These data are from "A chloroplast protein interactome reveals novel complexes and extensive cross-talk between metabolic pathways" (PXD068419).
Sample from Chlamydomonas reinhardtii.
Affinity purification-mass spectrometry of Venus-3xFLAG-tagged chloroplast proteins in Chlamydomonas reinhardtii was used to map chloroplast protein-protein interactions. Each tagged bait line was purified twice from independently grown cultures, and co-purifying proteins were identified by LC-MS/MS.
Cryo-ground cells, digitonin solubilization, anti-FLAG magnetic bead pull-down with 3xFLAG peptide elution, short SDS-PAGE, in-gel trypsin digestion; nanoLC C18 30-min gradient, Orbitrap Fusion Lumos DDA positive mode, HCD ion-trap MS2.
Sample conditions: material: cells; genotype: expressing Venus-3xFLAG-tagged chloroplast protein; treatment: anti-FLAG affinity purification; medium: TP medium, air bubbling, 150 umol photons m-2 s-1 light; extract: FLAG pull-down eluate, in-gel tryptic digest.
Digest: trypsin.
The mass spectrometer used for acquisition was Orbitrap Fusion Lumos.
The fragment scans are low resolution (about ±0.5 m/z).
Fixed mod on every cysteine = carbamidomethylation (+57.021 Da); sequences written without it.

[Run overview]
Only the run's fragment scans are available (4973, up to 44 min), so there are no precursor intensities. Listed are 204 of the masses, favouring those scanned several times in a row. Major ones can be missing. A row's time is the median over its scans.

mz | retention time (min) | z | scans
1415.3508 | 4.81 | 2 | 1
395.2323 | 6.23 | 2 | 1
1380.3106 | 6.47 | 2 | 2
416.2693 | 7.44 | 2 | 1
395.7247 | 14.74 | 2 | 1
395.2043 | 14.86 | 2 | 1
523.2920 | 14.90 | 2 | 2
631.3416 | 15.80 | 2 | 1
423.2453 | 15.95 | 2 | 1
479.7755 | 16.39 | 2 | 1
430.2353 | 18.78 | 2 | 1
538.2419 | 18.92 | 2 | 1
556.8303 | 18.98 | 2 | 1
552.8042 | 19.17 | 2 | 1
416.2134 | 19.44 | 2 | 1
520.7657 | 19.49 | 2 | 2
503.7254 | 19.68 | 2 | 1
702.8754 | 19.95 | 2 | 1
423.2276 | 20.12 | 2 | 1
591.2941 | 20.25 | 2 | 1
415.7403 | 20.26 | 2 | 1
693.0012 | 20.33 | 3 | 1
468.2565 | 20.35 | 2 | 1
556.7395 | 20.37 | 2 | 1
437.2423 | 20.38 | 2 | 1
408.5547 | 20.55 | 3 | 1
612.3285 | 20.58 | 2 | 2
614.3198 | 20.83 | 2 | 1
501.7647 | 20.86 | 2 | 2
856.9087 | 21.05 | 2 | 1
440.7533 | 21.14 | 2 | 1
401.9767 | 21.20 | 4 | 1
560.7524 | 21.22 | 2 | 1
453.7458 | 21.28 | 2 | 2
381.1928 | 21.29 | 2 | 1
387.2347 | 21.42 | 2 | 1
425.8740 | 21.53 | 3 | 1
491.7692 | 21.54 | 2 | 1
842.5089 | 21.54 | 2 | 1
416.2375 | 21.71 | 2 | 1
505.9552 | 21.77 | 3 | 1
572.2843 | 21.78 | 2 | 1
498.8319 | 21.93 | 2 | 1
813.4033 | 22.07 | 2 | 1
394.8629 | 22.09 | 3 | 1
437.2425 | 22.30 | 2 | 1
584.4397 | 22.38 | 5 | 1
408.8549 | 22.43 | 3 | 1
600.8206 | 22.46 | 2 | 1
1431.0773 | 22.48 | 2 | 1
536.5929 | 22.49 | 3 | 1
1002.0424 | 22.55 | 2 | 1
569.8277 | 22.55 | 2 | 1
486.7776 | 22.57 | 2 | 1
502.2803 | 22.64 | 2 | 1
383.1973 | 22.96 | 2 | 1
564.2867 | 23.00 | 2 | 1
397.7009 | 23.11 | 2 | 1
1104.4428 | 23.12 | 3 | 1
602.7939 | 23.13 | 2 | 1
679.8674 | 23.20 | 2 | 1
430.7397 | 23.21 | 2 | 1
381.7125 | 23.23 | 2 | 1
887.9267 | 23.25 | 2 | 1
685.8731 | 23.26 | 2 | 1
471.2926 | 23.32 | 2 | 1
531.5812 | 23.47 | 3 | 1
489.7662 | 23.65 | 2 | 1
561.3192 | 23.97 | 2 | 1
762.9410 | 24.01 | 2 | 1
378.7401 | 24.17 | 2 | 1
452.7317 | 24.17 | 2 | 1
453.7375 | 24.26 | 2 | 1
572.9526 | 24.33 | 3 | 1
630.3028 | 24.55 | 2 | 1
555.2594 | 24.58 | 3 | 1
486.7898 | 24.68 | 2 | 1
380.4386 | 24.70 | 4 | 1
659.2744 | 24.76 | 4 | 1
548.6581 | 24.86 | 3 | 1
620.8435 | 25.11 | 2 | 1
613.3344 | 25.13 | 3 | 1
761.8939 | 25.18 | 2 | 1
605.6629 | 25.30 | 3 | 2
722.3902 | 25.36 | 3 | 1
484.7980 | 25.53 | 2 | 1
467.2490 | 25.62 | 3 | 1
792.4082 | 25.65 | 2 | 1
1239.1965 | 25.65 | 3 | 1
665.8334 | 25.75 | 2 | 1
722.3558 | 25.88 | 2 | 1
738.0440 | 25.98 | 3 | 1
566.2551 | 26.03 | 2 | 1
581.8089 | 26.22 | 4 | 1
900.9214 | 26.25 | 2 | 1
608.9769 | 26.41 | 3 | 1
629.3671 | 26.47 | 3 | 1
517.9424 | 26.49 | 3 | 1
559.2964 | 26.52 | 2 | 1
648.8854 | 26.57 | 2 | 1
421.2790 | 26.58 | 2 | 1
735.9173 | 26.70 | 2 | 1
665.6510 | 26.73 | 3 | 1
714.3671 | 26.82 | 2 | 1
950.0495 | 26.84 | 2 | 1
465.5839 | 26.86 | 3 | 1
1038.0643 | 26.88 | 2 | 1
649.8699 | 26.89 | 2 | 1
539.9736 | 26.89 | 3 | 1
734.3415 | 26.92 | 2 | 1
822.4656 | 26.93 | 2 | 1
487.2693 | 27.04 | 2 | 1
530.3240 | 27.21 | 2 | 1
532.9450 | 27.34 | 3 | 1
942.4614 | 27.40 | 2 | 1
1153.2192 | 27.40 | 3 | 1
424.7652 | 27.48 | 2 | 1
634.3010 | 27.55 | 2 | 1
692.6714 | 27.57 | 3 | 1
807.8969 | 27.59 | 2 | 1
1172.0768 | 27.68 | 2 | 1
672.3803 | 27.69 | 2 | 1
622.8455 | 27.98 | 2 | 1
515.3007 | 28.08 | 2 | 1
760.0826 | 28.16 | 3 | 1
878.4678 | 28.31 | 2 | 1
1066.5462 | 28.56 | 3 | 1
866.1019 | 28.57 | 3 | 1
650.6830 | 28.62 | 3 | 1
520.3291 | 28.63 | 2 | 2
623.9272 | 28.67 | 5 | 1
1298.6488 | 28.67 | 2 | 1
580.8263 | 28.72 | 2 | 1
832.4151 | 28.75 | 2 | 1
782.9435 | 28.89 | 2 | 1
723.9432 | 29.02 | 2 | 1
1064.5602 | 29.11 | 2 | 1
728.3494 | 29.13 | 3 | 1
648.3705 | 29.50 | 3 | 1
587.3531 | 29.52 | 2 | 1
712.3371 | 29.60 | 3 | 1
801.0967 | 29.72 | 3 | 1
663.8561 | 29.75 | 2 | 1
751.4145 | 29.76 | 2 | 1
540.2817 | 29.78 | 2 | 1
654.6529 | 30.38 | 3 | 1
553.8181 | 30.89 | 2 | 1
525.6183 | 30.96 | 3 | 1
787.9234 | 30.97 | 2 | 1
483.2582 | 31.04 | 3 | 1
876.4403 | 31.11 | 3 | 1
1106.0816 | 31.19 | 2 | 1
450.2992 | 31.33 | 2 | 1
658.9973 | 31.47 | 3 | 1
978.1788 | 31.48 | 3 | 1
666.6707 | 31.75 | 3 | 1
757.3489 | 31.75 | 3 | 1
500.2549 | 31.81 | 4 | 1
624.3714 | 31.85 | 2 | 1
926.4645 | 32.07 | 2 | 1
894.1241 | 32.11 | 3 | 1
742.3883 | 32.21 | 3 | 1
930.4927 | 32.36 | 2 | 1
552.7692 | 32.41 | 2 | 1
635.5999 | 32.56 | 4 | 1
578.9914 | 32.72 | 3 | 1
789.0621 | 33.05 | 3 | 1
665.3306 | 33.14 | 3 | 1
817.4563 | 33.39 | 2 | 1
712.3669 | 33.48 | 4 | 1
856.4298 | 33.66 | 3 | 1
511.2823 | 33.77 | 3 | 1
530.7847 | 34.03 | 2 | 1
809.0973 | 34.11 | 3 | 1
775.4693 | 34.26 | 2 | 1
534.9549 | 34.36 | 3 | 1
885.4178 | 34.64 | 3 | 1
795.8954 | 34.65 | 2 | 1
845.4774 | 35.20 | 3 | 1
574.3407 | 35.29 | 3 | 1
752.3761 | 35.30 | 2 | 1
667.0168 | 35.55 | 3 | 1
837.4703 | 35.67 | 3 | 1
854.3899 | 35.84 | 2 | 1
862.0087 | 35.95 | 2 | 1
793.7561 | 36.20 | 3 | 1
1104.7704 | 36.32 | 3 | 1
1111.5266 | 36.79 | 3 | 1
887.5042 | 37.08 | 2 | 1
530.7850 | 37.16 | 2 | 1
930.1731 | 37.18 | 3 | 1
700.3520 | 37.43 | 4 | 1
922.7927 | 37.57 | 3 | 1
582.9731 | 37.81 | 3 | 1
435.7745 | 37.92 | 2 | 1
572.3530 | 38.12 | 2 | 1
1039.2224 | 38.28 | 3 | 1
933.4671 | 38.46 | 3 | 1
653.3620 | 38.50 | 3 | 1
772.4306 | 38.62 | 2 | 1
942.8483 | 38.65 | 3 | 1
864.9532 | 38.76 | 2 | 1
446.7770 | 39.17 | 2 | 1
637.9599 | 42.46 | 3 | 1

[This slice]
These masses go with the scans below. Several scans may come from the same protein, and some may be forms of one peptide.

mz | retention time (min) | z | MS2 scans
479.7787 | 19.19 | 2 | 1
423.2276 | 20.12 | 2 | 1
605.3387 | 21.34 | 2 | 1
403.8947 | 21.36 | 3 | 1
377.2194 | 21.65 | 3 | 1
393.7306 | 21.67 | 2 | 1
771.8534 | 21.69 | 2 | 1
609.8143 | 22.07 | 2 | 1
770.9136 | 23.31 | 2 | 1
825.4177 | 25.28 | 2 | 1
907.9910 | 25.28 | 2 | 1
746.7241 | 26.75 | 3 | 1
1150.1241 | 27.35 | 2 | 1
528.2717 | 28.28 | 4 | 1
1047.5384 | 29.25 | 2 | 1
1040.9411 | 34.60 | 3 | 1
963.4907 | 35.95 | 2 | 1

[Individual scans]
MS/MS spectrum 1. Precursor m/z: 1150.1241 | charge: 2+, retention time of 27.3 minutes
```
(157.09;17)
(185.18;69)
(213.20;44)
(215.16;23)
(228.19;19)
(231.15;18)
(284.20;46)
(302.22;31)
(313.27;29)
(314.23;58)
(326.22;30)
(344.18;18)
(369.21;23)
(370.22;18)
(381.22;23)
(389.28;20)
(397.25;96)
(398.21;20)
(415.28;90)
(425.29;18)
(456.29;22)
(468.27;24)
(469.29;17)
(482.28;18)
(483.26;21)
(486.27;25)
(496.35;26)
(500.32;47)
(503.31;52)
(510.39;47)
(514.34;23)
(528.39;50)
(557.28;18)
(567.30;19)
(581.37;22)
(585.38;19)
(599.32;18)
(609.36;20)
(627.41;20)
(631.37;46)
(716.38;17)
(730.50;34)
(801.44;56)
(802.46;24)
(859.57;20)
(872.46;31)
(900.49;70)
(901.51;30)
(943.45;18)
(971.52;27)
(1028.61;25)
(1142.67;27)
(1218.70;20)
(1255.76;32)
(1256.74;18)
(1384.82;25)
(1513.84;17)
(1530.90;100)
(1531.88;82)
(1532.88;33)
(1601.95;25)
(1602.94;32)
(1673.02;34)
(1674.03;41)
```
First choice: LAETLVAAPSKTEEEVKNLEK
Chance of being right: 99%
Protein: Uncharacterized protein (CHLRE_12g494750v5, A8JDN4)
Matched peaks:
* 157.09 = a2
* 185.18 = b2
* 314.23 = b3
* 389.28 = y3
* 397.25 = b4-H2O
* 398.21 = b4-H2O M+1
* 415.28 = b4
* 486.27 = y4-NH3
* 500.32 = a5
* 503.31 = y4
* 510.39 = b5-H2O
* 528.39 = b5
* 609.36 = b6-H2O
* 627.41 = b6
* 631.37 = y5
* 730.50 = y6
* 801.44 = y14^2+
* 859.57 = y7
* 971.52 = y8-NH3
* 1218.70 = y10
* 1513.84 = y13-NH3
* 1530.90 = y13
* 1531.88 = y13 M+1
* 1601.95 = y14
* 1673.02 = y15
* 1674.03 = y15 M+1

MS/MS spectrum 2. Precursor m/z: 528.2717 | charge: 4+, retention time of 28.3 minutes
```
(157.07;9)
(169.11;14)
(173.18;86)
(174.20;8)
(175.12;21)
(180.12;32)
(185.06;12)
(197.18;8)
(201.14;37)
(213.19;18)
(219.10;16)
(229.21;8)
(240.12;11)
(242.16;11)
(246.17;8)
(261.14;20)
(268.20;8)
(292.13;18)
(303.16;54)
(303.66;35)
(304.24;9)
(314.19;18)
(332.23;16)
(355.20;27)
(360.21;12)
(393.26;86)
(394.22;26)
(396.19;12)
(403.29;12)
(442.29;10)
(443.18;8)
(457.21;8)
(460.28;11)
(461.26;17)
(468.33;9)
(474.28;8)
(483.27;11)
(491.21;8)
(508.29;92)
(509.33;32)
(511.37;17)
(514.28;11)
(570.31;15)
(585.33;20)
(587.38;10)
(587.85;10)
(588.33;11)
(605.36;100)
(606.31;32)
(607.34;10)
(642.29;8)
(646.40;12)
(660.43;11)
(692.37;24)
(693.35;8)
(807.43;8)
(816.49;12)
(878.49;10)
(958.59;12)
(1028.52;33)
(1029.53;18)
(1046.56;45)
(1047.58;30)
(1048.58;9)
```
First choice: TVLM[+15.9949]AAGLYKPAADSPDFAR
Chance of being right: 99%
Protein: Uncharacterized protein (CHLRE_12g494750v5, A8JDN4)
Matched peaks:
* 173.18 = a2
* 175.12 = y1
* 197.18 = y3^2+
* 201.14 = b2
* 229.21 = y2-NH3
* 246.17 = y2
* 303.16 = y5^2+
* 314.19 = b3
* 393.26 = y3
* 394.22 = y3 M+1
* 461.26 = b4
* 491.21 = y4-NH3
* 508.29 = y4
* 509.33 = y4 M+1
* 514.28 = b5-H2O
* 585.33 = b6-H2O
* 587.85 = y11^2+
* 605.36 = y5
* 606.31 = y5 M+1
* 660.43 = b7 or y12-H2O^2+
* 692.37 = y6
* 693.35 = y6 M+1
* 807.43 = y7
* 878.49 = y8
* 1046.56 = y10
* 1047.58 = y10 M+1

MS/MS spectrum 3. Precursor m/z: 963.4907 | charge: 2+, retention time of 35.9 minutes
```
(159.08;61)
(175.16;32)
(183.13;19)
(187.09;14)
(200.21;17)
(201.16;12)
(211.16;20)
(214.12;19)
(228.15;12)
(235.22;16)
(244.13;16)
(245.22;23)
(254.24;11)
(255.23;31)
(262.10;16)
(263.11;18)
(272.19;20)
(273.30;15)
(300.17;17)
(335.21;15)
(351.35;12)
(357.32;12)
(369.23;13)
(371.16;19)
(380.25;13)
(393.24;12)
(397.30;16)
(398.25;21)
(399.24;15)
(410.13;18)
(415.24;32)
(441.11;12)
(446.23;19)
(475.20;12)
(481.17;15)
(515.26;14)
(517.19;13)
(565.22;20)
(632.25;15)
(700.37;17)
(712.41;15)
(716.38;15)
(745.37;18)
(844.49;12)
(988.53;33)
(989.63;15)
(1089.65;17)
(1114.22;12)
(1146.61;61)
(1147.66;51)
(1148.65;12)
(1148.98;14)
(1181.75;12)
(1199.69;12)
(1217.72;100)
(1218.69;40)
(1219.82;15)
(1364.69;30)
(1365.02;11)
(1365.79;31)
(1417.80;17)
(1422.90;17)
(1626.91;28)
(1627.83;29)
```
First choice: WLDFFAGTGSVGLEALSR
Chance of being right: 99%
Protein: Uncharacterized protein (CHLRE_13g566300v5, A0A2K3CZA9)
Matched peaks:
* 175.16 = y1
* 244.13 = y2-H2O
* 245.22 = y2-NH3
* 262.10 = y2
* 272.19 = a2
* 300.17 = b2
* 357.32 = y3-H2O
* 397.30 = b3-H2O
* 415.24 = b3
* 446.23 = y4
* 745.37 = y7
* 844.49 = y8
* 988.53 = y10
* 989.63 = y10 M+1
* 1089.65 = y11
* 1146.61 = y12
* 1147.66 = y12 M+1
* 1199.69 = y13-H2O
* 1217.72 = y13
* 1218.69 = y13 M+1
* 1364.69 = y14
* 1626.91 = y16
* 1627.83 = y16 M+1

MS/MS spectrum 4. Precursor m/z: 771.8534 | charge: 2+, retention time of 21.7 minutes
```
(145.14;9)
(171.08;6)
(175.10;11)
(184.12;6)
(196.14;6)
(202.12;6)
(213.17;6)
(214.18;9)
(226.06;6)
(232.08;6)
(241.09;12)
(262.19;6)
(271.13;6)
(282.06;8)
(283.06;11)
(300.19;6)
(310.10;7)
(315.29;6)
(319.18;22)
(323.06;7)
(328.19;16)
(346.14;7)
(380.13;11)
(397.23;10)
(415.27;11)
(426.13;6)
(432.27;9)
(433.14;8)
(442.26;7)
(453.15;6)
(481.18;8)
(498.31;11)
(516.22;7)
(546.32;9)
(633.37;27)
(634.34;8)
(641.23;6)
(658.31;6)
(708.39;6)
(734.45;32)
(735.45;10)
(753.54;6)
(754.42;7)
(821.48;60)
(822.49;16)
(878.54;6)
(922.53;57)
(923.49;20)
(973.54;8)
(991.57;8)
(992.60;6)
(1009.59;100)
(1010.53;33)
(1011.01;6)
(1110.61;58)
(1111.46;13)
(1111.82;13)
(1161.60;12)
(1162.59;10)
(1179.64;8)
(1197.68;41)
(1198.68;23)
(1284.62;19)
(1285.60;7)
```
First choice: GGSGSSTSTSTSNLGSR
Chance of being right: 99%
Protein: Uncharacterized protein (CHLRE_13g566300v5, A0A2K3CZA9)
Matched peaks:
* 175.10 = y1
* 184.12 = b3-H2O
* 202.12 = b3
* 241.09 = b4-H2O
* 262.19 = y2
* 319.18 = y3
* 328.19 = b5-H2O
* 346.14 = b5
* 415.27 = b6-H2O or y4-NH3
* 432.27 = y4
* 516.22 = b7-H2O
* 546.32 = y5
* 633.37 = y6
* 634.34 = y6 M+1
* 734.45 = y7
* 735.45 = y7 M+1
* 821.48 = y8
* 822.49 = y8 M+1
* 922.53 = y9
* 923.49 = y9 M+1
* 991.57 = y10-H2O
* 1009.59 = y10
* 1010.53 = y10 M+1
* 1110.61 = y11
* 1179.64 = y12-H2O
* 1197.68 = y12
* 1198.68 = y12 M+1
* 1284.62 = y13
* 1285.60 = y13 M+1

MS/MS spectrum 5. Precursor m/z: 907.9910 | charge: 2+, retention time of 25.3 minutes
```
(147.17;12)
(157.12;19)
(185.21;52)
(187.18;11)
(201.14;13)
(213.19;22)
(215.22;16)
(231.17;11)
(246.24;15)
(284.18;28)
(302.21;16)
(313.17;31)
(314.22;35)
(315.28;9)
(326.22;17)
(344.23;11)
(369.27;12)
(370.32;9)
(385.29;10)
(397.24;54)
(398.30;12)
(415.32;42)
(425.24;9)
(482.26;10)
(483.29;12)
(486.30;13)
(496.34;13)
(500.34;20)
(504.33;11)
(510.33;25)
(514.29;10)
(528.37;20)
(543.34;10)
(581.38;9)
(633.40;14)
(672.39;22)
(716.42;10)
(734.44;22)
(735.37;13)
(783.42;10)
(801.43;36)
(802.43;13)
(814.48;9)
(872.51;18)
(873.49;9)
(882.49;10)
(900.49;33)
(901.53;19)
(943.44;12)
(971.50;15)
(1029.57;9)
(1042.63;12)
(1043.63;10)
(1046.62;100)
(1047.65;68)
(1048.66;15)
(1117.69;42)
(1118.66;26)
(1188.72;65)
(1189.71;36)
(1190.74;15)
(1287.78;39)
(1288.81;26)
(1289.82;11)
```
Relative to scan 1, this peptide measures about 484.27 Da lighter. Shared peaks include scan 1's b2, b3, b4 and b5. Shifted by that mass: that scan's y5 to 147.17 (y1 here), y6 to 246.24 (y2 here), y10 to 734.44 (y6 here), y13 to 1046.62 (y9 here), y14 to 1117.69 (y10 here).
First choice: LAETLVAAPSKTEEEVK
Chance of being right: 99%
Protein: Uncharacterized protein (CHLRE_12g494750v5, A8JDN4)
Matched peaks:
* 147.17 = y1
* 157.12 = a2
* 185.21 = b2
* 246.24 = y2
* 314.22 = b3
* 397.24 = b4-H2O
* 398.30 = b4-H2O M+1
* 415.32 = b4
* 486.30 = y4-H2O
* 500.34 = a5
* 504.33 = y4
* 510.33 = b5-H2O
* 528.37 = b5
* 633.40 = y5
* 716.42 = y6-H2O
* 734.44 = y6
* 735.37 = y6 M+1
* 1029.57 = y9-NH3
* 1046.62 = y9
* 1047.65 = y9 M+1
* 1117.69 = y10
* 1118.66 = y10 M+1
* 1188.72 = y11
* 1189.71 = y11 M+1
* 1287.78 = y12
* 1288.81 = y12 M+1

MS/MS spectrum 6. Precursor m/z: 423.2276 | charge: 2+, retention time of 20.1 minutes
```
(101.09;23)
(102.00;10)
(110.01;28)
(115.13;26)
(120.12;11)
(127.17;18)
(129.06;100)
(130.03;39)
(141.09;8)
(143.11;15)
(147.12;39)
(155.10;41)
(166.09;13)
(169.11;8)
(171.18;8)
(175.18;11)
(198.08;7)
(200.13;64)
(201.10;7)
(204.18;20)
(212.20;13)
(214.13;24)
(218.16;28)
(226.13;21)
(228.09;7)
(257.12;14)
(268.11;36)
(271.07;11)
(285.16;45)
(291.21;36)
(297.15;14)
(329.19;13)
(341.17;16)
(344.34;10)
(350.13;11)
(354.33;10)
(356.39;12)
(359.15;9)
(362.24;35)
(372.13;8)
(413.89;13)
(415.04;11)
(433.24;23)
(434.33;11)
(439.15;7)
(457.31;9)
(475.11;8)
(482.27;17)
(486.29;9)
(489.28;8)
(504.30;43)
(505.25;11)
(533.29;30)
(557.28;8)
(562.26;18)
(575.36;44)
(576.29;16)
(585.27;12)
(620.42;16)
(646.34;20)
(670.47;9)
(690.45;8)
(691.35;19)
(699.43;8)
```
First choice: AGAAAAAASGK
Chance of being right: 99%
Protein: Uncharacterized protein (CHLRE_13g566300v5, A0A2K3CZA9)
Matched peaks:
* 101.09 = a2
* 129.06 = b2
* 147.12 = y1
* 200.13 = b3
* 204.18 = y2
* 271.07 = b4
* 291.21 = y3
* 362.24 = y4
* 433.24 = y5
* 486.29 = y6-H2O
* 504.30 = y6
* 505.25 = y6 M+1
* 557.28 = y7-H2O
* 575.36 = y7
* 576.29 = y7 M+1
* 646.34 = y8

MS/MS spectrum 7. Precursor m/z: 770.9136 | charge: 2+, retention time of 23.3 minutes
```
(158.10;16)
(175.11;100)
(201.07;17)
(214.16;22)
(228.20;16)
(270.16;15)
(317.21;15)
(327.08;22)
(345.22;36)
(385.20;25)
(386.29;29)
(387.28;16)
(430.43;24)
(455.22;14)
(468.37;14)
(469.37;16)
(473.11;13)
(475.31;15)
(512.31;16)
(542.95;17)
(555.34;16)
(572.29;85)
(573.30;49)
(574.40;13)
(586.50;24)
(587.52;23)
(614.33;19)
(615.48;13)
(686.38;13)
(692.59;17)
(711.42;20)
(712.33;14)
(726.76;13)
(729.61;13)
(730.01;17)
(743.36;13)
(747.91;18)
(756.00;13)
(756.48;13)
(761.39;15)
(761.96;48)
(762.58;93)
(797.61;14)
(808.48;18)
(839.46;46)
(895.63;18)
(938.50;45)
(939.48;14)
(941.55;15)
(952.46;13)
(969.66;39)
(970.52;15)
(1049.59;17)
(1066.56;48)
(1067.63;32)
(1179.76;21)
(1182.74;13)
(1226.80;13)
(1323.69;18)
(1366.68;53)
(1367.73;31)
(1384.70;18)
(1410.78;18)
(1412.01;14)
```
First choice: no reliable match

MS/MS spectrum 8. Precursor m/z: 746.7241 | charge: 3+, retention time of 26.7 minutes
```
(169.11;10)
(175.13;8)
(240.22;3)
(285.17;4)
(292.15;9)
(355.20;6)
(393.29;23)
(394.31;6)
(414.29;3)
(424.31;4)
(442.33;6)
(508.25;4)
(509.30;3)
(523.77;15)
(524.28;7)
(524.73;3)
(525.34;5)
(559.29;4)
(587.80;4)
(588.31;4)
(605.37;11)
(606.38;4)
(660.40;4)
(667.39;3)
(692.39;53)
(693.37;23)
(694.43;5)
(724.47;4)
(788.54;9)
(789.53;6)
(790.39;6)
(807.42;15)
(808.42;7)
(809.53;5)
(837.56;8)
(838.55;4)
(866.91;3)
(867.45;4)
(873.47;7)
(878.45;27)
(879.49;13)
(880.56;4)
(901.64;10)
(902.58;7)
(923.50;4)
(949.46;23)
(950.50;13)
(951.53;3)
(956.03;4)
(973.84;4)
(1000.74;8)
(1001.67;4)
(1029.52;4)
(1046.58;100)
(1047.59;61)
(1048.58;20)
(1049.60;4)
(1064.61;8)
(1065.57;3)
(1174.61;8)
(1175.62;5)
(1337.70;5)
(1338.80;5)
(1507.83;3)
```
Against scan 2, the neutral mass is about 128.09 Da heavier. Shared peaks include that scan's y1, y3, y4, y5, y6, y7, y8 and y10. Shifted by that mass: that scan's b3 to 442.33 (b4 here).
First choice: KTVLM[+15.9949]AAGLYKPAADSPDFAR
Chance of being right: 99%
Protein: Uncharacterized protein (CHLRE_12g494750v5, A8JDN4)
Matched peaks:
* 175.13 = y1
* 393.29 = y3
* 394.31 = y3 M+1
* 424.31 = b4-H2O
* 442.33 = b4
* 508.25 = y4
* 523.77 = y10^2+
* 605.37 = y5
* 606.38 = y5 M+1
* 660.40 = b6
* 692.39 = y6
* 693.37 = y6 M+1
* 788.54 = b8
* 789.53 = b8 M+1
* 807.42 = y7
* 808.42 = y7 M+1
* 878.45 = y8
* 879.49 = y8 M+1
* 901.64 = b9
* 902.58 = b9 M+1
* 923.50 = b18^2+
* 949.46 = y9
* 950.50 = y9 M+1
* 1029.52 = y10-NH3
* 1046.58 = y10
* 1047.59 = y10 M+1
* 1064.61 = b10
* 1065.57 = b10 M+1
* 1174.61 = y11
* 1175.62 = y11 M+1
* 1337.70 = y12
* 1338.80 = y12 M+1
* 1507.83 = y14

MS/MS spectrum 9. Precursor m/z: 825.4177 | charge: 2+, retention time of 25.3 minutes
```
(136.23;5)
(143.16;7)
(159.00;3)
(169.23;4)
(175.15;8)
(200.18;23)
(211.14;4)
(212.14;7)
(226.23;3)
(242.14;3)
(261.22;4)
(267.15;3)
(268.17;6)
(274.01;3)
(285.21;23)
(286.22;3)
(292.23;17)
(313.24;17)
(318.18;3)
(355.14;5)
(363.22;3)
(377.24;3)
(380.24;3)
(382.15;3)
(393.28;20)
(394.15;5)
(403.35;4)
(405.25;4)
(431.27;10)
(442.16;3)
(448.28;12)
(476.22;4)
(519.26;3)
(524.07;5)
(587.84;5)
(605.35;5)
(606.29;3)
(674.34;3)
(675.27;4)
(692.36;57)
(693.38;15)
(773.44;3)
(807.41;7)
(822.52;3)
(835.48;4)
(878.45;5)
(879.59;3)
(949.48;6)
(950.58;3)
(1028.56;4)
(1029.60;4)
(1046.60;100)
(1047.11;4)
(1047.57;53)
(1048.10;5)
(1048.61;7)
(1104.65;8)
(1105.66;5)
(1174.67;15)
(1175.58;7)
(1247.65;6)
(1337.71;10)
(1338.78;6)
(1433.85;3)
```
Compared with scan 2, this peptide measures about 460.24 Da lighter. The peaks in common include scan 2's y1, y3, y5, y6, y7, y8, y10 and y11^2+.
First choice: AAGLYKPAADSPDFAR
Chance of being right: 99%
Protein: Uncharacterized protein (CHLRE_12g494750v5, A8JDN4)
Matched peaks:
* 136.23 = imm Y
* 143.16 = b2
* 175.15 = y1
* 200.18 = b3
* 285.21 = a4
* 313.24 = b4
* 393.28 = y3
* 394.15 = y3 M+1
* 448.28 = a5
* 476.22 = b5
* 587.84 = y11^2+
* 605.35 = y5
* 606.29 = y5 M+1
* 674.34 = y6-H2O
* 675.27 = y6-NH3
* 692.36 = y6
* 693.38 = y6 M+1
* 807.41 = y7
* 878.45 = y8
* 879.59 = y8 M+1
* 949.48 = y9
* 950.58 = y9 M+1
* 1029.60 = y10-NH3
* 1046.60 = y10
* 1174.67 = y11
* 1175.58 = y11 M+1
* 1337.71 = y12
* 1338.78 = y12 M+1
* 1433.85 = y13-NH3

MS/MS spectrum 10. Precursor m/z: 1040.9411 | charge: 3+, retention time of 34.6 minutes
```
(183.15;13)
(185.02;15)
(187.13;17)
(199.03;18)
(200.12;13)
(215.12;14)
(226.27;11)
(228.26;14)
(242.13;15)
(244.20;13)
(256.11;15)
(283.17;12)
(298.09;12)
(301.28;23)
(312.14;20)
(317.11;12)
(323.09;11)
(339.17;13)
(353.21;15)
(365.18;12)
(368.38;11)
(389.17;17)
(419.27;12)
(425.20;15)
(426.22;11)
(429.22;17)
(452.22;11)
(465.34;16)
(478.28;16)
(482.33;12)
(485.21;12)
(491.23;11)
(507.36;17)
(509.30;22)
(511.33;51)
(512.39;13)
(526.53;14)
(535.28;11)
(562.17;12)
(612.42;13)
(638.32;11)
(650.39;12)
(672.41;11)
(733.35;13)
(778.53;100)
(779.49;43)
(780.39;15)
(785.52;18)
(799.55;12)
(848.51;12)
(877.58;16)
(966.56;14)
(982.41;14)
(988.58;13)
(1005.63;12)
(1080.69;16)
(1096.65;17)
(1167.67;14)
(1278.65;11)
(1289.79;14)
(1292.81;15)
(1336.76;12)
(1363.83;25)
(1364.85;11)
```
First choice: LAGTAGKGEPTIAPVPGTTLGLLQVPGLPLGPK
Chance of being right: 90%
Protein: Uncharacterized protein (CHLRE_07g315400v5, A8I699)
Matched peaks:
* 242.13 = b3
* 244.20 = y2
* 301.28 = y3
* 511.33 = y5
* 512.39 = y5 M+1
* 778.53 = y8
* 779.49 = y8 M+1
* 785.52 = b9
* 877.58 = y9
* 966.56 = b11-NH3
* 988.58 = y10-NH3
* 1005.63 = y10
* 1096.65 = b12
* 1167.67 = b13
* 1363.83 = b15
* 1364.85 = b15 M+1

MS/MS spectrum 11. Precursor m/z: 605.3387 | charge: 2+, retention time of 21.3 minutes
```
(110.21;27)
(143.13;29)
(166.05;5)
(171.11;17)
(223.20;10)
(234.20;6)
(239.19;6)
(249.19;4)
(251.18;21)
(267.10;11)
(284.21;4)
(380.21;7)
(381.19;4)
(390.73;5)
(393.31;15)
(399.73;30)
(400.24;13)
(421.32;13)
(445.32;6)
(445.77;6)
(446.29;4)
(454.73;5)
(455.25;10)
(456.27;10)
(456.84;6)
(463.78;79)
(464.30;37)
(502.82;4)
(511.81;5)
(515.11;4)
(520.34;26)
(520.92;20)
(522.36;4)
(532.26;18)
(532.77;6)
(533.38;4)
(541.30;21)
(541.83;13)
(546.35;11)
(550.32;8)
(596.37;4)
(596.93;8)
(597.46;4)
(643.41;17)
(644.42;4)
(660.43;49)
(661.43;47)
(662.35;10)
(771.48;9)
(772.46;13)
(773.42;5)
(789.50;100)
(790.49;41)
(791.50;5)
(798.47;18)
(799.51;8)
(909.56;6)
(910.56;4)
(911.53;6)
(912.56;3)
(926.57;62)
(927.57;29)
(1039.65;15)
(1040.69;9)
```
First choice: GILHENTAARK
Chance of being right: 99%
Protein: Uncharacterized protein (CHLRE_12g494750v5, A8JDN4)
Matched peaks:
* 110.21 = imm H
* 143.13 = a2
* 171.11 = b2
* 284.21 = b3
* 393.31 = a4
* 421.32 = b4
* 445.32 = y4
* 463.78 = y8^2+
* 520.34 = y9^2+
* 522.36 = a5
* 532.26 = b5-H2O or b10^2+
* 546.35 = y5
* 550.32 = b5
* 596.37 = precursor-H2O^2+
* 643.41 = y6-NH3
* 644.42 = y6-NH3 M+1
* 660.43 = y6
* 771.48 = y7-H2O
* 772.46 = y7-NH3
* 773.42 = y7-NH3 M+1
* 789.50 = y7
* 790.49 = y7 M+1
* 909.56 = y8-NH3
* 910.56 = y8-NH3 M+1
* 926.57 = y8
* 927.57 = y8 M+1
* 1039.65 = y9
* 1040.69 = y9 M+1

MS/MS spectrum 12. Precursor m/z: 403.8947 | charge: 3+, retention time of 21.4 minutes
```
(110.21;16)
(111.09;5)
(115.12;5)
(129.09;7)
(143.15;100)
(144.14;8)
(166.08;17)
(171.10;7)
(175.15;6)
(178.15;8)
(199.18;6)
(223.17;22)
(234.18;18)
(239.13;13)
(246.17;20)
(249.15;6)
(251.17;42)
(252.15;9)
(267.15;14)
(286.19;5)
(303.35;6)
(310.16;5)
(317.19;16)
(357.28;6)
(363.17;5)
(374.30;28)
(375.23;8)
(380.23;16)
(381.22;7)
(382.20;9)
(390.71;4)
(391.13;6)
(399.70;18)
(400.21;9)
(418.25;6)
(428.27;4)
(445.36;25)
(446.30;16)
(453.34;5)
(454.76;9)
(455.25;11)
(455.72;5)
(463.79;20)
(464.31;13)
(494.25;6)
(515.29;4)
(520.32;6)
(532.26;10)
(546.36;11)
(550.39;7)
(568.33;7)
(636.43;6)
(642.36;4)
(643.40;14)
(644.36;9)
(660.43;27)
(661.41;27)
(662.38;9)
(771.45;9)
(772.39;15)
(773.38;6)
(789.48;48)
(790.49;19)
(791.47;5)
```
The same neutral mass as scan 11, in a different charge state and at about the same time. Recurring here: scan 11's b2, b5, y4, y5, y6, y7, y8^2+ and y9^2+.
First choice: GILHENTAARK
Chance of being right: 99%
Protein: Uncharacterized protein (CHLRE_12g494750v5, A8JDN4)
Matched peaks:
* 110.21 = imm H
* 143.15 = a2
* 171.10 = b2
* 223.17 = y4^2+
* 286.19 = y2-NH3
* 303.35 = y2
* 357.28 = y3-NH3
* 374.30 = y3
* 375.23 = y3 M+1
* 428.27 = y4-NH3
* 445.36 = y4
* 463.79 = y8^2+
* 520.32 = y9^2+
* 532.26 = b10^2+ or b5-H2O
* 546.36 = y5
* 550.39 = b5
* 642.36 = y6-H2O
* 643.40 = y6-NH3
* 660.43 = y6
* 771.45 = y7-H2O
* 772.39 = y7-NH3
* 773.38 = y7-NH3 M+1
* 789.48 = y7
* 790.49 = y7 M+1

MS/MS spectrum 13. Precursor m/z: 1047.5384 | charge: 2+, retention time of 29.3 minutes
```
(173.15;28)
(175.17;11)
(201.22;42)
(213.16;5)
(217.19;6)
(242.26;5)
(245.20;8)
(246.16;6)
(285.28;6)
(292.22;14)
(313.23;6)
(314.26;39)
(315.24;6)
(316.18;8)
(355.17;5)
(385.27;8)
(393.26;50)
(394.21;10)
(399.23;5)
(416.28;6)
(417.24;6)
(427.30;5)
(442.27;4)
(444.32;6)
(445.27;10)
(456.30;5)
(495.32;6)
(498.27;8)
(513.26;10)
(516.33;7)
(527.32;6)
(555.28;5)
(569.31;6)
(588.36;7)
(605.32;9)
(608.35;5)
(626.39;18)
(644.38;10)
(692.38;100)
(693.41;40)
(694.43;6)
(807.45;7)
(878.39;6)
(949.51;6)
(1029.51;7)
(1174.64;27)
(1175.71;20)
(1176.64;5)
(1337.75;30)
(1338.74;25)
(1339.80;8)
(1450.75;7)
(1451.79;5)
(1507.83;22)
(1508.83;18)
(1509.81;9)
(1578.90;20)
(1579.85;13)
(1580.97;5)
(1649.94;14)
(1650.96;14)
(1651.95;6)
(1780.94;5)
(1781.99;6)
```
Against scan 2, this peptide measures about 16.00 Da lighter. Recurring here: that scan's b3, y1, y2, y3, y5, y6, y7 and y8. Moved by the same mass: scan 2's b4 to 445.27.
First choice: TVLMAAGLYKPAADSPDFAR
Chance of being right: 99%
Protein: Uncharacterized protein (CHLRE_12g494750v5, A8JDN4)
Matched peaks:
* 173.15 = a2
* 175.17 = y1
* 201.22 = b2
* 246.16 = y2
* 314.26 = b3
* 393.26 = y3
* 394.21 = y3 M+1
* 427.30 = b4-H2O
* 445.27 = b4
* 498.27 = b5-H2O
* 516.33 = b5
* 569.31 = b6-H2O
* 588.36 = y5-NH3
* 605.32 = y5
* 626.39 = b7-H2O
* 644.38 = b7
* 692.38 = y6
* 693.41 = y6 M+1
* 807.45 = y7
* 878.39 = y8
* 949.51 = y9
* 1029.51 = y10-NH3
* 1174.64 = y11
* 1175.71 = y11 M+1
* 1337.75 = y12
* 1338.74 = y12 M+1
* 1450.75 = y13
* 1451.79 = y13 M+1
* 1507.83 = y14
* 1508.83 = y14 M+1
* 1578.90 = y15
* 1579.85 = y15 M+1
* 1649.94 = y16
* 1650.96 = y16 M+1
* 1780.94 = y17
* 1781.99 = y17 M+1

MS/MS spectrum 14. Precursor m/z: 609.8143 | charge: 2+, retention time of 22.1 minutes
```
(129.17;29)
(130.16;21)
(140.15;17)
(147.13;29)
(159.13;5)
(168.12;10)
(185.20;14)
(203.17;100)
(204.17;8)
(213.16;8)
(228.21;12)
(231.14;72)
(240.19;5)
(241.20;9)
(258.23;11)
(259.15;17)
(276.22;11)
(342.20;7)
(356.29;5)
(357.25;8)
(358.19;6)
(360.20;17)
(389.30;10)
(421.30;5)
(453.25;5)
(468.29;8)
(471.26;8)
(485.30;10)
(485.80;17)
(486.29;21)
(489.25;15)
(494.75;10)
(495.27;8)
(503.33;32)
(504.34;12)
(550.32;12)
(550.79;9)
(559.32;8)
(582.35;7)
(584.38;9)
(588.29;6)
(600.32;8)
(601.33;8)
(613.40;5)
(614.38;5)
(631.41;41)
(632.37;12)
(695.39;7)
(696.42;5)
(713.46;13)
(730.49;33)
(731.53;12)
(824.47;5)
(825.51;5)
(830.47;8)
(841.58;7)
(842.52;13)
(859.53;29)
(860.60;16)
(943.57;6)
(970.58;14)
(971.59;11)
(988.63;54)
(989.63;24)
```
Against scan 1, this peptide measures about 1080.62 Da lighter. Recurring here: that scan's y3, y4, y5, y6 and y7.
First choice: TEEEVKNLEK
Chance of being right: 99%
Protein: Uncharacterized protein (CHLRE_12g494750v5, A8JDN4)
Matched peaks:
* 129.17 = y1-H2O
* 147.13 = y1
* 203.17 = a2
* 213.16 = b2-H2O
* 231.14 = b2
* 258.23 = y2-H2O
* 259.15 = y2-NH3
* 276.22 = y2
* 342.20 = b3-H2O
* 360.20 = b3
* 389.30 = y3
* 421.30 = y7-H2O^2+
* 471.26 = b4-H2O
* 485.30 = y4-H2O
* 486.29 = y4-NH3
* 489.25 = b4
* 494.75 = y8^2+
* 503.33 = y4
* 504.34 = y4 M+1
* 559.32 = y9^2+
* 588.29 = b5
* 613.40 = y5-H2O
* 631.41 = y5
* 632.37 = y5 M+1
* 713.46 = y6-NH3
* 730.49 = y6
* 731.53 = y6 M+1
* 830.47 = b7
* 841.58 = y7-H2O
* 842.52 = y7-NH3
* 859.53 = y7
* 860.60 = y7 M+1
* 943.57 = b8
* 970.58 = y8-H2O
* 988.63 = y8
* 989.63 = y8 M+1

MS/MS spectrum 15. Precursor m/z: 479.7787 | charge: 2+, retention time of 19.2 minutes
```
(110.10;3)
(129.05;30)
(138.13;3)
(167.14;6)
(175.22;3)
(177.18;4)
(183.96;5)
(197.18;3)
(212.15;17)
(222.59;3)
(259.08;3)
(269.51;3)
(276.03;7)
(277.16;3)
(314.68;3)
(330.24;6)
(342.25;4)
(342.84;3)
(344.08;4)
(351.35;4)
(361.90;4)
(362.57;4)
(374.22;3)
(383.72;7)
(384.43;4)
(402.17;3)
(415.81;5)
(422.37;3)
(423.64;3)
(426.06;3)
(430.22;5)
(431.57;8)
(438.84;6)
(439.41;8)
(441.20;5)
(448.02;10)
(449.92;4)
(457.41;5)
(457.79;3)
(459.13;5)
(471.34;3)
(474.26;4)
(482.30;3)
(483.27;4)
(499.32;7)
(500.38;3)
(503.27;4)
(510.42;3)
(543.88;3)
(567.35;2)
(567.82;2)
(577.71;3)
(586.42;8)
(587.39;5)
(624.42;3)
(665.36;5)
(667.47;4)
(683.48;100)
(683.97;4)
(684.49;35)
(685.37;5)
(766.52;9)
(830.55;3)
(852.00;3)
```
First choice: KM[+15.9949]PSPVKR
Chance of being right: 95%
Protein: Uncharacterized protein (CHLRE_12g494750v5, A8JDN4)
Matched peaks:
* 175.22 = y1
* 259.08 = b2-NH3
* 276.03 = b2
* 402.17 = y3
* 482.30 = y4-NH3
* 499.32 = y4
* 586.42 = y5
* 665.36 = y6-H2O
* 683.48 = y6
* 766.52 = b7-H2O
* 830.55 = y7

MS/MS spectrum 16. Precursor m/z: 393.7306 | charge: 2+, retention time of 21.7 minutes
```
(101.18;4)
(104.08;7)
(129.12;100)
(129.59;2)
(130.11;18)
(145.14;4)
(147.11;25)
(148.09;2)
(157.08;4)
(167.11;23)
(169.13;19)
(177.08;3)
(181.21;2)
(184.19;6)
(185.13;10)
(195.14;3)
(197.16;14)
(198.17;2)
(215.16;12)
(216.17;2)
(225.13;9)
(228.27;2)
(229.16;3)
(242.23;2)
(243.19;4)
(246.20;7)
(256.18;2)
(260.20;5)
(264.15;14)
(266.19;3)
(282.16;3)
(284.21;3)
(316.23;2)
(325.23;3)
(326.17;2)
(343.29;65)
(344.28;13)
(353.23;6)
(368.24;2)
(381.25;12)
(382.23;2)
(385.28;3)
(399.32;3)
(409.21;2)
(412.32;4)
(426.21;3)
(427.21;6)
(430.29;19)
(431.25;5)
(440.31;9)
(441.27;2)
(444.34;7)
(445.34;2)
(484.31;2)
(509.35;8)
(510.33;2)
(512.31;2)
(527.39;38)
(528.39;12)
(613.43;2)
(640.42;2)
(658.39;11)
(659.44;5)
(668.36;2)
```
First choice: KMPSPVK
Chance of being right: 99%
Protein: Uncharacterized protein (CHLRE_12g494750v5, A8JDN4)
Matched peaks:
* 101.18 = a1
* 104.08 = imm M
* 129.12 = y1-H2O
* 147.11 = y1
* 229.16 = y2-NH3
* 242.23 = b2-H2O
* 243.19 = b2-NH3
* 246.20 = y2
* 260.20 = b2
* 264.15 = y5^2+
* 325.23 = y3-H2O
* 343.29 = y3
* 412.32 = y4-H2O
* 426.21 = b4-H2O
* 427.21 = b4-NH3
* 430.29 = y4
* 431.25 = y4 M+1
* 444.34 = b4
* 445.34 = b4 M+1
* 509.35 = y5-H2O
* 527.39 = y5
* 528.39 = y5 M+1
* 658.39 = y6
* 659.44 = y6 M+1

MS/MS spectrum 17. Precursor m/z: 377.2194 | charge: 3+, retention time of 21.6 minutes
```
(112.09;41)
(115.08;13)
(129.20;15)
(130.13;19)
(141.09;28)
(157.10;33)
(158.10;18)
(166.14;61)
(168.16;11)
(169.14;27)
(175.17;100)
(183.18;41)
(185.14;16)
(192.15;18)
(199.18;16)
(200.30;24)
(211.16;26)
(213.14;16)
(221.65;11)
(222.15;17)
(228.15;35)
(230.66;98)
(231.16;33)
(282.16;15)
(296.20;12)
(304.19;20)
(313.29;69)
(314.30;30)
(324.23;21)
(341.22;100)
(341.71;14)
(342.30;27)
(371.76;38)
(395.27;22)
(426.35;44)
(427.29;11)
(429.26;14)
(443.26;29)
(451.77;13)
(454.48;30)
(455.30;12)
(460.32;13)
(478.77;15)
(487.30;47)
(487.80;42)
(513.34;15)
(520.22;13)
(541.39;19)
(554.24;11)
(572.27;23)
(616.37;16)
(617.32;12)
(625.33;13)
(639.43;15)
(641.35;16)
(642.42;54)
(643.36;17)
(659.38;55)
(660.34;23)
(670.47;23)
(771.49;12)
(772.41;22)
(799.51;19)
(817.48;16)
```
First choice: RALLSEERR
Chance of being right: 99%
Protein: Uncharacterized protein (CHLRE_12g494750v5, A8JDN4)
Matched peaks:
* 129.20 = a1
* 157.10 = y1-H2O
* 166.14 = y2^2+
* 175.17 = y1
* 211.16 = b2-NH3
* 228.15 = b2
* 230.66 = y3^2+
* 313.29 = a3 or y2-H2O
* 324.23 = b3-NH3
* 341.22 = b3
* 395.27 = y6^2+
* 451.77 = y7^2+
* 454.48 = b4
* 455.30 = b4 M+1
* 460.32 = y3
* 487.30 = y8^2+
* 541.39 = b5
* 670.47 = b6
* 799.51 = b7

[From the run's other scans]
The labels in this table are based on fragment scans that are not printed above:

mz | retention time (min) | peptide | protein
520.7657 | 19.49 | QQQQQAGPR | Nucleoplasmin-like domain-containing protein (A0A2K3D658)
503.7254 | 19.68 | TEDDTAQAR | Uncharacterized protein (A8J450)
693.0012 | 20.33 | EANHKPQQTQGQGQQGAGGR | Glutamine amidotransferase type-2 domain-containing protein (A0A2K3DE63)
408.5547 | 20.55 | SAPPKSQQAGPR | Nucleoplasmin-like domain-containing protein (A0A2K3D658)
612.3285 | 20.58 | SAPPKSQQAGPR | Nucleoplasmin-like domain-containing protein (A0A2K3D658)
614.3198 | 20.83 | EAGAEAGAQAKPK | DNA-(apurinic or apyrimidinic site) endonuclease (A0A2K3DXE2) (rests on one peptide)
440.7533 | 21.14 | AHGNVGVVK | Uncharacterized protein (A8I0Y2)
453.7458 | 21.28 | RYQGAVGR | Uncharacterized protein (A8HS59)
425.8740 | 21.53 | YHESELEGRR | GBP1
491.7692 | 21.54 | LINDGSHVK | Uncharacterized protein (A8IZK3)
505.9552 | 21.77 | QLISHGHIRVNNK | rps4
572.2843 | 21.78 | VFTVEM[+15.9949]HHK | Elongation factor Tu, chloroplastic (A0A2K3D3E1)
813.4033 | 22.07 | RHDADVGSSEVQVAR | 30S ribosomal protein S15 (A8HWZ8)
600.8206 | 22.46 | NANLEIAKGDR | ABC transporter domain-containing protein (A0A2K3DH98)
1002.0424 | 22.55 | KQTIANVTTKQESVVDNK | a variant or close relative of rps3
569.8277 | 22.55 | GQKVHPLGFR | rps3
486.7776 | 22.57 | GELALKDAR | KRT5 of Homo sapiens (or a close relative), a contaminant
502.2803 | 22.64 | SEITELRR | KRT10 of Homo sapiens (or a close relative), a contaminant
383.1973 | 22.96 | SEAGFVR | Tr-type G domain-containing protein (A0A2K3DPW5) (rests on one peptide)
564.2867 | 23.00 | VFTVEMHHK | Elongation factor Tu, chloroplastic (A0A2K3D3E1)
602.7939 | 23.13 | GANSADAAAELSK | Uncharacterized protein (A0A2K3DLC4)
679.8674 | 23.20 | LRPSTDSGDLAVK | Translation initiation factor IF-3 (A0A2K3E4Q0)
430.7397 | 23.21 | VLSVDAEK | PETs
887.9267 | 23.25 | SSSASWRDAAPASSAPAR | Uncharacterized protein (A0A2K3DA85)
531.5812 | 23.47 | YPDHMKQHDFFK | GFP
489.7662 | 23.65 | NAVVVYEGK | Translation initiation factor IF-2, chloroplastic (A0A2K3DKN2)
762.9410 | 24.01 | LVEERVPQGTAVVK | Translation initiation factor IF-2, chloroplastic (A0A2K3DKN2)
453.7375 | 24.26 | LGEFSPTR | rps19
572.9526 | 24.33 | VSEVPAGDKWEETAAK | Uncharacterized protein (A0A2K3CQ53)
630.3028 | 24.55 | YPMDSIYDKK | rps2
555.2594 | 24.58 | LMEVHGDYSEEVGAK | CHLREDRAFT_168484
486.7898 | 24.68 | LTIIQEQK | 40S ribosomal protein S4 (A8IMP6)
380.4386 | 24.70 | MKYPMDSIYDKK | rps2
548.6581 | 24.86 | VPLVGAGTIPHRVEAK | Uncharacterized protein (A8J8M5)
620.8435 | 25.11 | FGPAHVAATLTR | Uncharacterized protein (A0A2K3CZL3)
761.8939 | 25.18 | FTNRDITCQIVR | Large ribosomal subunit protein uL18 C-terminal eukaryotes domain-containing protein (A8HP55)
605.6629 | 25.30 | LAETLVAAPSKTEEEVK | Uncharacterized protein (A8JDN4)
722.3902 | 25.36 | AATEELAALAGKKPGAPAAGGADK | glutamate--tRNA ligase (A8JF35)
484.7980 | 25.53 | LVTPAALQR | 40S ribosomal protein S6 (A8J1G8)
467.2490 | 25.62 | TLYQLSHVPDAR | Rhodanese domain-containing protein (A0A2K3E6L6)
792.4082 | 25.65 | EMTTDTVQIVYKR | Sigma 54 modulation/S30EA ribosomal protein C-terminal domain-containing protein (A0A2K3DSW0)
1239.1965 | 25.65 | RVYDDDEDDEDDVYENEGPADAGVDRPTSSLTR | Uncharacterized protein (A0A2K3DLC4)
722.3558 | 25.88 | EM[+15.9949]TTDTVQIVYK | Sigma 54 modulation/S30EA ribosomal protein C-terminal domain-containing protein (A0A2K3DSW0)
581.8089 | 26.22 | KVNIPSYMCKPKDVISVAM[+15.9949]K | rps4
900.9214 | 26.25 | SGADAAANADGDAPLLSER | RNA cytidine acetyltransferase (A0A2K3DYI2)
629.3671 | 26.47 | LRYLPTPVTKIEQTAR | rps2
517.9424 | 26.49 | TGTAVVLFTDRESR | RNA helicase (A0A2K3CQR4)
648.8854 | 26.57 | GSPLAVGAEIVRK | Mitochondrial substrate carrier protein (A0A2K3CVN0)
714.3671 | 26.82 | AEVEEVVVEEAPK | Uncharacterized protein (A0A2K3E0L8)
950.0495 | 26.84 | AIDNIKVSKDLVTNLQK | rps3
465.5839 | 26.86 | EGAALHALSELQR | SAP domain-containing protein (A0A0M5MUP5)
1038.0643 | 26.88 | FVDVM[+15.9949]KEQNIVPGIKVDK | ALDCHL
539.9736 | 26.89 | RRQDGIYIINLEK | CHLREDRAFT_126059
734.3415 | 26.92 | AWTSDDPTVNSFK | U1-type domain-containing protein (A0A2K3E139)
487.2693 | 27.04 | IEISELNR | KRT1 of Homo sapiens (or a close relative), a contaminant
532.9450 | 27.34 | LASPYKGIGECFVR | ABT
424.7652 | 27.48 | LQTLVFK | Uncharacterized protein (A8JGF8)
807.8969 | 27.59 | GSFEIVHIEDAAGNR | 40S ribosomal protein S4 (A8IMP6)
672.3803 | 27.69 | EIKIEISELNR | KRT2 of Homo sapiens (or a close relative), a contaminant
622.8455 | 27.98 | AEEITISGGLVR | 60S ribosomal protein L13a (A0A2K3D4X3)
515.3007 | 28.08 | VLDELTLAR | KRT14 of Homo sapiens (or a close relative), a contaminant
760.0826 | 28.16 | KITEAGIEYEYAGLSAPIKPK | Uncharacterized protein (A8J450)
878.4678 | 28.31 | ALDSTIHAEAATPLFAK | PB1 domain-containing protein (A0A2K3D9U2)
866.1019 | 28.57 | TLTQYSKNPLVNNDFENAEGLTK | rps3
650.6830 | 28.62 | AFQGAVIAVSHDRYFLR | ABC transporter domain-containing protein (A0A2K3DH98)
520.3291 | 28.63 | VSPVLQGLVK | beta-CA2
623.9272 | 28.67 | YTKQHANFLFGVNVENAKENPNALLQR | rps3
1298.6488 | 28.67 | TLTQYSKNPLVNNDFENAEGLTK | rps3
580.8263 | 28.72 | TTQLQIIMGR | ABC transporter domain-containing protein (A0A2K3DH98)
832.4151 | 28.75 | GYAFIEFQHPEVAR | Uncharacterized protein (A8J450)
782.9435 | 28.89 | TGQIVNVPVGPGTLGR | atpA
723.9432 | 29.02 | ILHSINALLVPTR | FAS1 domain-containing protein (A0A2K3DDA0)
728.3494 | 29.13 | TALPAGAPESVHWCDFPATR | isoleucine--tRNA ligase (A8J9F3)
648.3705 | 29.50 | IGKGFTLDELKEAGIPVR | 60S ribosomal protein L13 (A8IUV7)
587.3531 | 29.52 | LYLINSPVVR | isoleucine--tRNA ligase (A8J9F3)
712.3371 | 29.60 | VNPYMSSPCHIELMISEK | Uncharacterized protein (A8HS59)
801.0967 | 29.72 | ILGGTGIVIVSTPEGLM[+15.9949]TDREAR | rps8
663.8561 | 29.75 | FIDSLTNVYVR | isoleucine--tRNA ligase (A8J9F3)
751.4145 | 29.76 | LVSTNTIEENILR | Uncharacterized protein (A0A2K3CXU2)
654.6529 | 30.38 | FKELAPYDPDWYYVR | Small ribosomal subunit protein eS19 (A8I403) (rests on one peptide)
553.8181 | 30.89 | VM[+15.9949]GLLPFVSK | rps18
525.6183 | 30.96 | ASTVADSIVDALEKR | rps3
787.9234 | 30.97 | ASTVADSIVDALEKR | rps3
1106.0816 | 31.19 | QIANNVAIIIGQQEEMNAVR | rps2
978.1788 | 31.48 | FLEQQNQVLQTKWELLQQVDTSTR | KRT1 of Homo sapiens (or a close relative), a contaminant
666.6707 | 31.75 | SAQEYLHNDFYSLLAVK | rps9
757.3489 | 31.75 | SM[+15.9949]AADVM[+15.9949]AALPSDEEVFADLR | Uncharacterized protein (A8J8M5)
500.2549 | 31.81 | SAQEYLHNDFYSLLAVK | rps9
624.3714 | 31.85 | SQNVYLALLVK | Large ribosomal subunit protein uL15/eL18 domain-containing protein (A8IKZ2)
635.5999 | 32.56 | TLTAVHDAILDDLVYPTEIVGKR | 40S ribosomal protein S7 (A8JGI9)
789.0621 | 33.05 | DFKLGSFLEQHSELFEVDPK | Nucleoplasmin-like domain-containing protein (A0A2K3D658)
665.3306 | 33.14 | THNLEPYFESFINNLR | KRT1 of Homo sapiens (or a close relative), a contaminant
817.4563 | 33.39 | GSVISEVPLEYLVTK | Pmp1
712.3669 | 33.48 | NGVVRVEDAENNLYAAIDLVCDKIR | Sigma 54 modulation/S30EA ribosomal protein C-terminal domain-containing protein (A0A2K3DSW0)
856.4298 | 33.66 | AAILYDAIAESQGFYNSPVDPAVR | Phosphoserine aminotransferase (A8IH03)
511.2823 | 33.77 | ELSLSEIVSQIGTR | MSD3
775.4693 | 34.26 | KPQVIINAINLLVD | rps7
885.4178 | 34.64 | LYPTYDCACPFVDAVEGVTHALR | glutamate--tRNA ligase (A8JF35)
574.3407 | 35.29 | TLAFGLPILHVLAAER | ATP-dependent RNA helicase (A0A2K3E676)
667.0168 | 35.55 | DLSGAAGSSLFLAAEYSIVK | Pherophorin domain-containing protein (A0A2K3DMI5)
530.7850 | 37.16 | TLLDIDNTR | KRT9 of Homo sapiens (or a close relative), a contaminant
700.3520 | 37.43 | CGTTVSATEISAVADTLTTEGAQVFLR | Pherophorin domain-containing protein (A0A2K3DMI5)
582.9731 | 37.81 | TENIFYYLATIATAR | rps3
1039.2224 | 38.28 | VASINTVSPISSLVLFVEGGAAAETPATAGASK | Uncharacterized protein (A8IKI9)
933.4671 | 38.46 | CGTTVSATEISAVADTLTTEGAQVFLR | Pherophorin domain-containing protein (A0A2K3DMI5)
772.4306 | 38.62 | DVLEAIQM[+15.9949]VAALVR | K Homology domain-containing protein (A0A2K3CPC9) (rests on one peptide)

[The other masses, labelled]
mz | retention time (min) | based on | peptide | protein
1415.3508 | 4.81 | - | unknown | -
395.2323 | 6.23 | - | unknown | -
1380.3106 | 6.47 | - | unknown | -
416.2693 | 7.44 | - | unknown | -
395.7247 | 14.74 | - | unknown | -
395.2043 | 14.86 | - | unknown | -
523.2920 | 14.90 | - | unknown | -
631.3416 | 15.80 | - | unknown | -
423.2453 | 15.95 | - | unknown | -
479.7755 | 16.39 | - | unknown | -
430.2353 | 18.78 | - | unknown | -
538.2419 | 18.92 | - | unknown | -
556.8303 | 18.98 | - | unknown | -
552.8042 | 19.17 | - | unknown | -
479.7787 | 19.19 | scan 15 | KM[+15.9949]PSPVKR | Uncharacterized protein (A8JDN4)
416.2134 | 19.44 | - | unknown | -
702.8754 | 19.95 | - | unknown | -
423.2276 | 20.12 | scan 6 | AGAAAAAASGK | Uncharacterized protein (A0A2K3CZA9)
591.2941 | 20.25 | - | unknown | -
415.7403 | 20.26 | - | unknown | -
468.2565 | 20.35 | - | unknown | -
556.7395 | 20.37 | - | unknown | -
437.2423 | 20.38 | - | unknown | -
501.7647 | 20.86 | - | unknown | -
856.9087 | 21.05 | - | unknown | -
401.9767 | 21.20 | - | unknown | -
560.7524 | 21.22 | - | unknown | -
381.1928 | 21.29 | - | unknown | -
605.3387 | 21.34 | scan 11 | GILHENTAARK | Uncharacterized protein (A8JDN4)
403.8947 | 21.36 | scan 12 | GILHENTAARK | Uncharacterized protein (A8JDN4)
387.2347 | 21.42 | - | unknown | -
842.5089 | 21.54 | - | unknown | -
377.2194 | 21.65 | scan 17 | RALLSEERR | Uncharacterized protein (A8JDN4)
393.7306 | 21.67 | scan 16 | KMPSPVK | Uncharacterized protein (A8JDN4)
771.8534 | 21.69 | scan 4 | GGSGSSTSTSTSNLGSR | Uncharacterized protein (A0A2K3CZA9)
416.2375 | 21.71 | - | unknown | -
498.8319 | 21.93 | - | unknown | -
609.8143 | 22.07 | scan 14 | TEEEVKNLEK | Uncharacterized protein (A8JDN4)
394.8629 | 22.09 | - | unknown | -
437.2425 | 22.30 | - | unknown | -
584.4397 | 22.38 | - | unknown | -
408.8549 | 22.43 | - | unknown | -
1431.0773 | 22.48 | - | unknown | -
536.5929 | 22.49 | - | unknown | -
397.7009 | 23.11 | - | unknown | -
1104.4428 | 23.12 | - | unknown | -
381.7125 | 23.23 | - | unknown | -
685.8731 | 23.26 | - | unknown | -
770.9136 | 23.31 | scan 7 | unknown | -
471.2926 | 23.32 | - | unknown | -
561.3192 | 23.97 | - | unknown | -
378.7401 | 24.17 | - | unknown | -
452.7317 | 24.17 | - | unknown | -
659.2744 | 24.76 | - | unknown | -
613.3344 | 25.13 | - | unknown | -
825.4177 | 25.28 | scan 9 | AAGLYKPAADSPDFAR | Uncharacterized protein (A8JDN4)
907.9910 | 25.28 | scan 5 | LAETLVAAPSKTEEEVK | Uncharacterized protein (A8JDN4)
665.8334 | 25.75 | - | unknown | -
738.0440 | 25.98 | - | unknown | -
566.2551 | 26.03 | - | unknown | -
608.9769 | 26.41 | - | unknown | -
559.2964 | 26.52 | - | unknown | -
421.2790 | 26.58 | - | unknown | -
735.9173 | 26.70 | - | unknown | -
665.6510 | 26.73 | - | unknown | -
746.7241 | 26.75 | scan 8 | KTVLM[+15.9949]AAGLYKPAADSPDFAR | Uncharacterized protein (A8JDN4)
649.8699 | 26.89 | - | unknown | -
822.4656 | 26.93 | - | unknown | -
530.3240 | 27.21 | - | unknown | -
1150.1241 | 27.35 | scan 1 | LAETLVAAPSKTEEEVKNLEK | Uncharacterized protein (A8JDN4)
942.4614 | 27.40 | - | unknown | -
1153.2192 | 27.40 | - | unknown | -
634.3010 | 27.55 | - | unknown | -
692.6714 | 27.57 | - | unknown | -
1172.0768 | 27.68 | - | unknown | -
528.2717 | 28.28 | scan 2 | TVLM[+15.9949]AAGLYKPAADSPDFAR | Uncharacterized protein (A8JDN4)
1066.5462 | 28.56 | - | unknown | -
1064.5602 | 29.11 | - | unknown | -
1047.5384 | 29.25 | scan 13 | TVLMAAGLYKPAADSPDFAR | Uncharacterized protein (A8JDN4)
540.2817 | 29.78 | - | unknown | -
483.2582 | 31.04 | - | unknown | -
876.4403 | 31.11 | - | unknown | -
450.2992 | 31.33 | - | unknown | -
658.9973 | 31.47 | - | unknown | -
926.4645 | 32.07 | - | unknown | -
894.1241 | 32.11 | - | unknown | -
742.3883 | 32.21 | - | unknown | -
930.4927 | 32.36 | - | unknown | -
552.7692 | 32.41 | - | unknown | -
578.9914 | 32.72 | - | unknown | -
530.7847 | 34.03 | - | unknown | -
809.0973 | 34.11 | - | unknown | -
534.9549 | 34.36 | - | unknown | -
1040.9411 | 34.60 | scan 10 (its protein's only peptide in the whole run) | LAGTAGKGEPTIAPVPGTTLGLLQVPGLPLGPK | Uncharacterized protein (A8I699) (rests on one peptide)
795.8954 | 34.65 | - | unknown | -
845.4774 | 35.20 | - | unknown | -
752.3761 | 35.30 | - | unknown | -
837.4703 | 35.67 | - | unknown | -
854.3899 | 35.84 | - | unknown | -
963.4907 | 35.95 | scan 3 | WLDFFAGTGSVGLEALSR | Uncharacterized protein (A0A2K3CZA9)
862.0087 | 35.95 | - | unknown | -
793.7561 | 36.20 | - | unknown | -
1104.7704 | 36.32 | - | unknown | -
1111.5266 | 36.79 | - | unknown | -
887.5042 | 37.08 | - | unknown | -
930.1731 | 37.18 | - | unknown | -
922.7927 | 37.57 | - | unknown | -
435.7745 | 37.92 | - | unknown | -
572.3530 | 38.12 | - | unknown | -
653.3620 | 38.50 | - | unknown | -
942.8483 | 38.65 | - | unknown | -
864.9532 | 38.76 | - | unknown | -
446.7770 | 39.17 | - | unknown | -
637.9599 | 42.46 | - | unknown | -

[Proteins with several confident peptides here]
- Scans 1, 2, 5, 8, 9, 11, 12, 13, 14, 15, 16 and 17: 10 peptides of Uncharacterized protein (CHLRE_12g494750v5, A8JDN4). These scans cover residues 49-64, 84-104, 120-130 and 139-159 of its 166 residues.
- Scans 3, 4 and 6: 3 peptides of Uncharacterized protein (CHLRE_13g566300v5, A0A2K3CZA9). These scans cover residues 68-84, 463-473 and 603-620 of its 774 residues.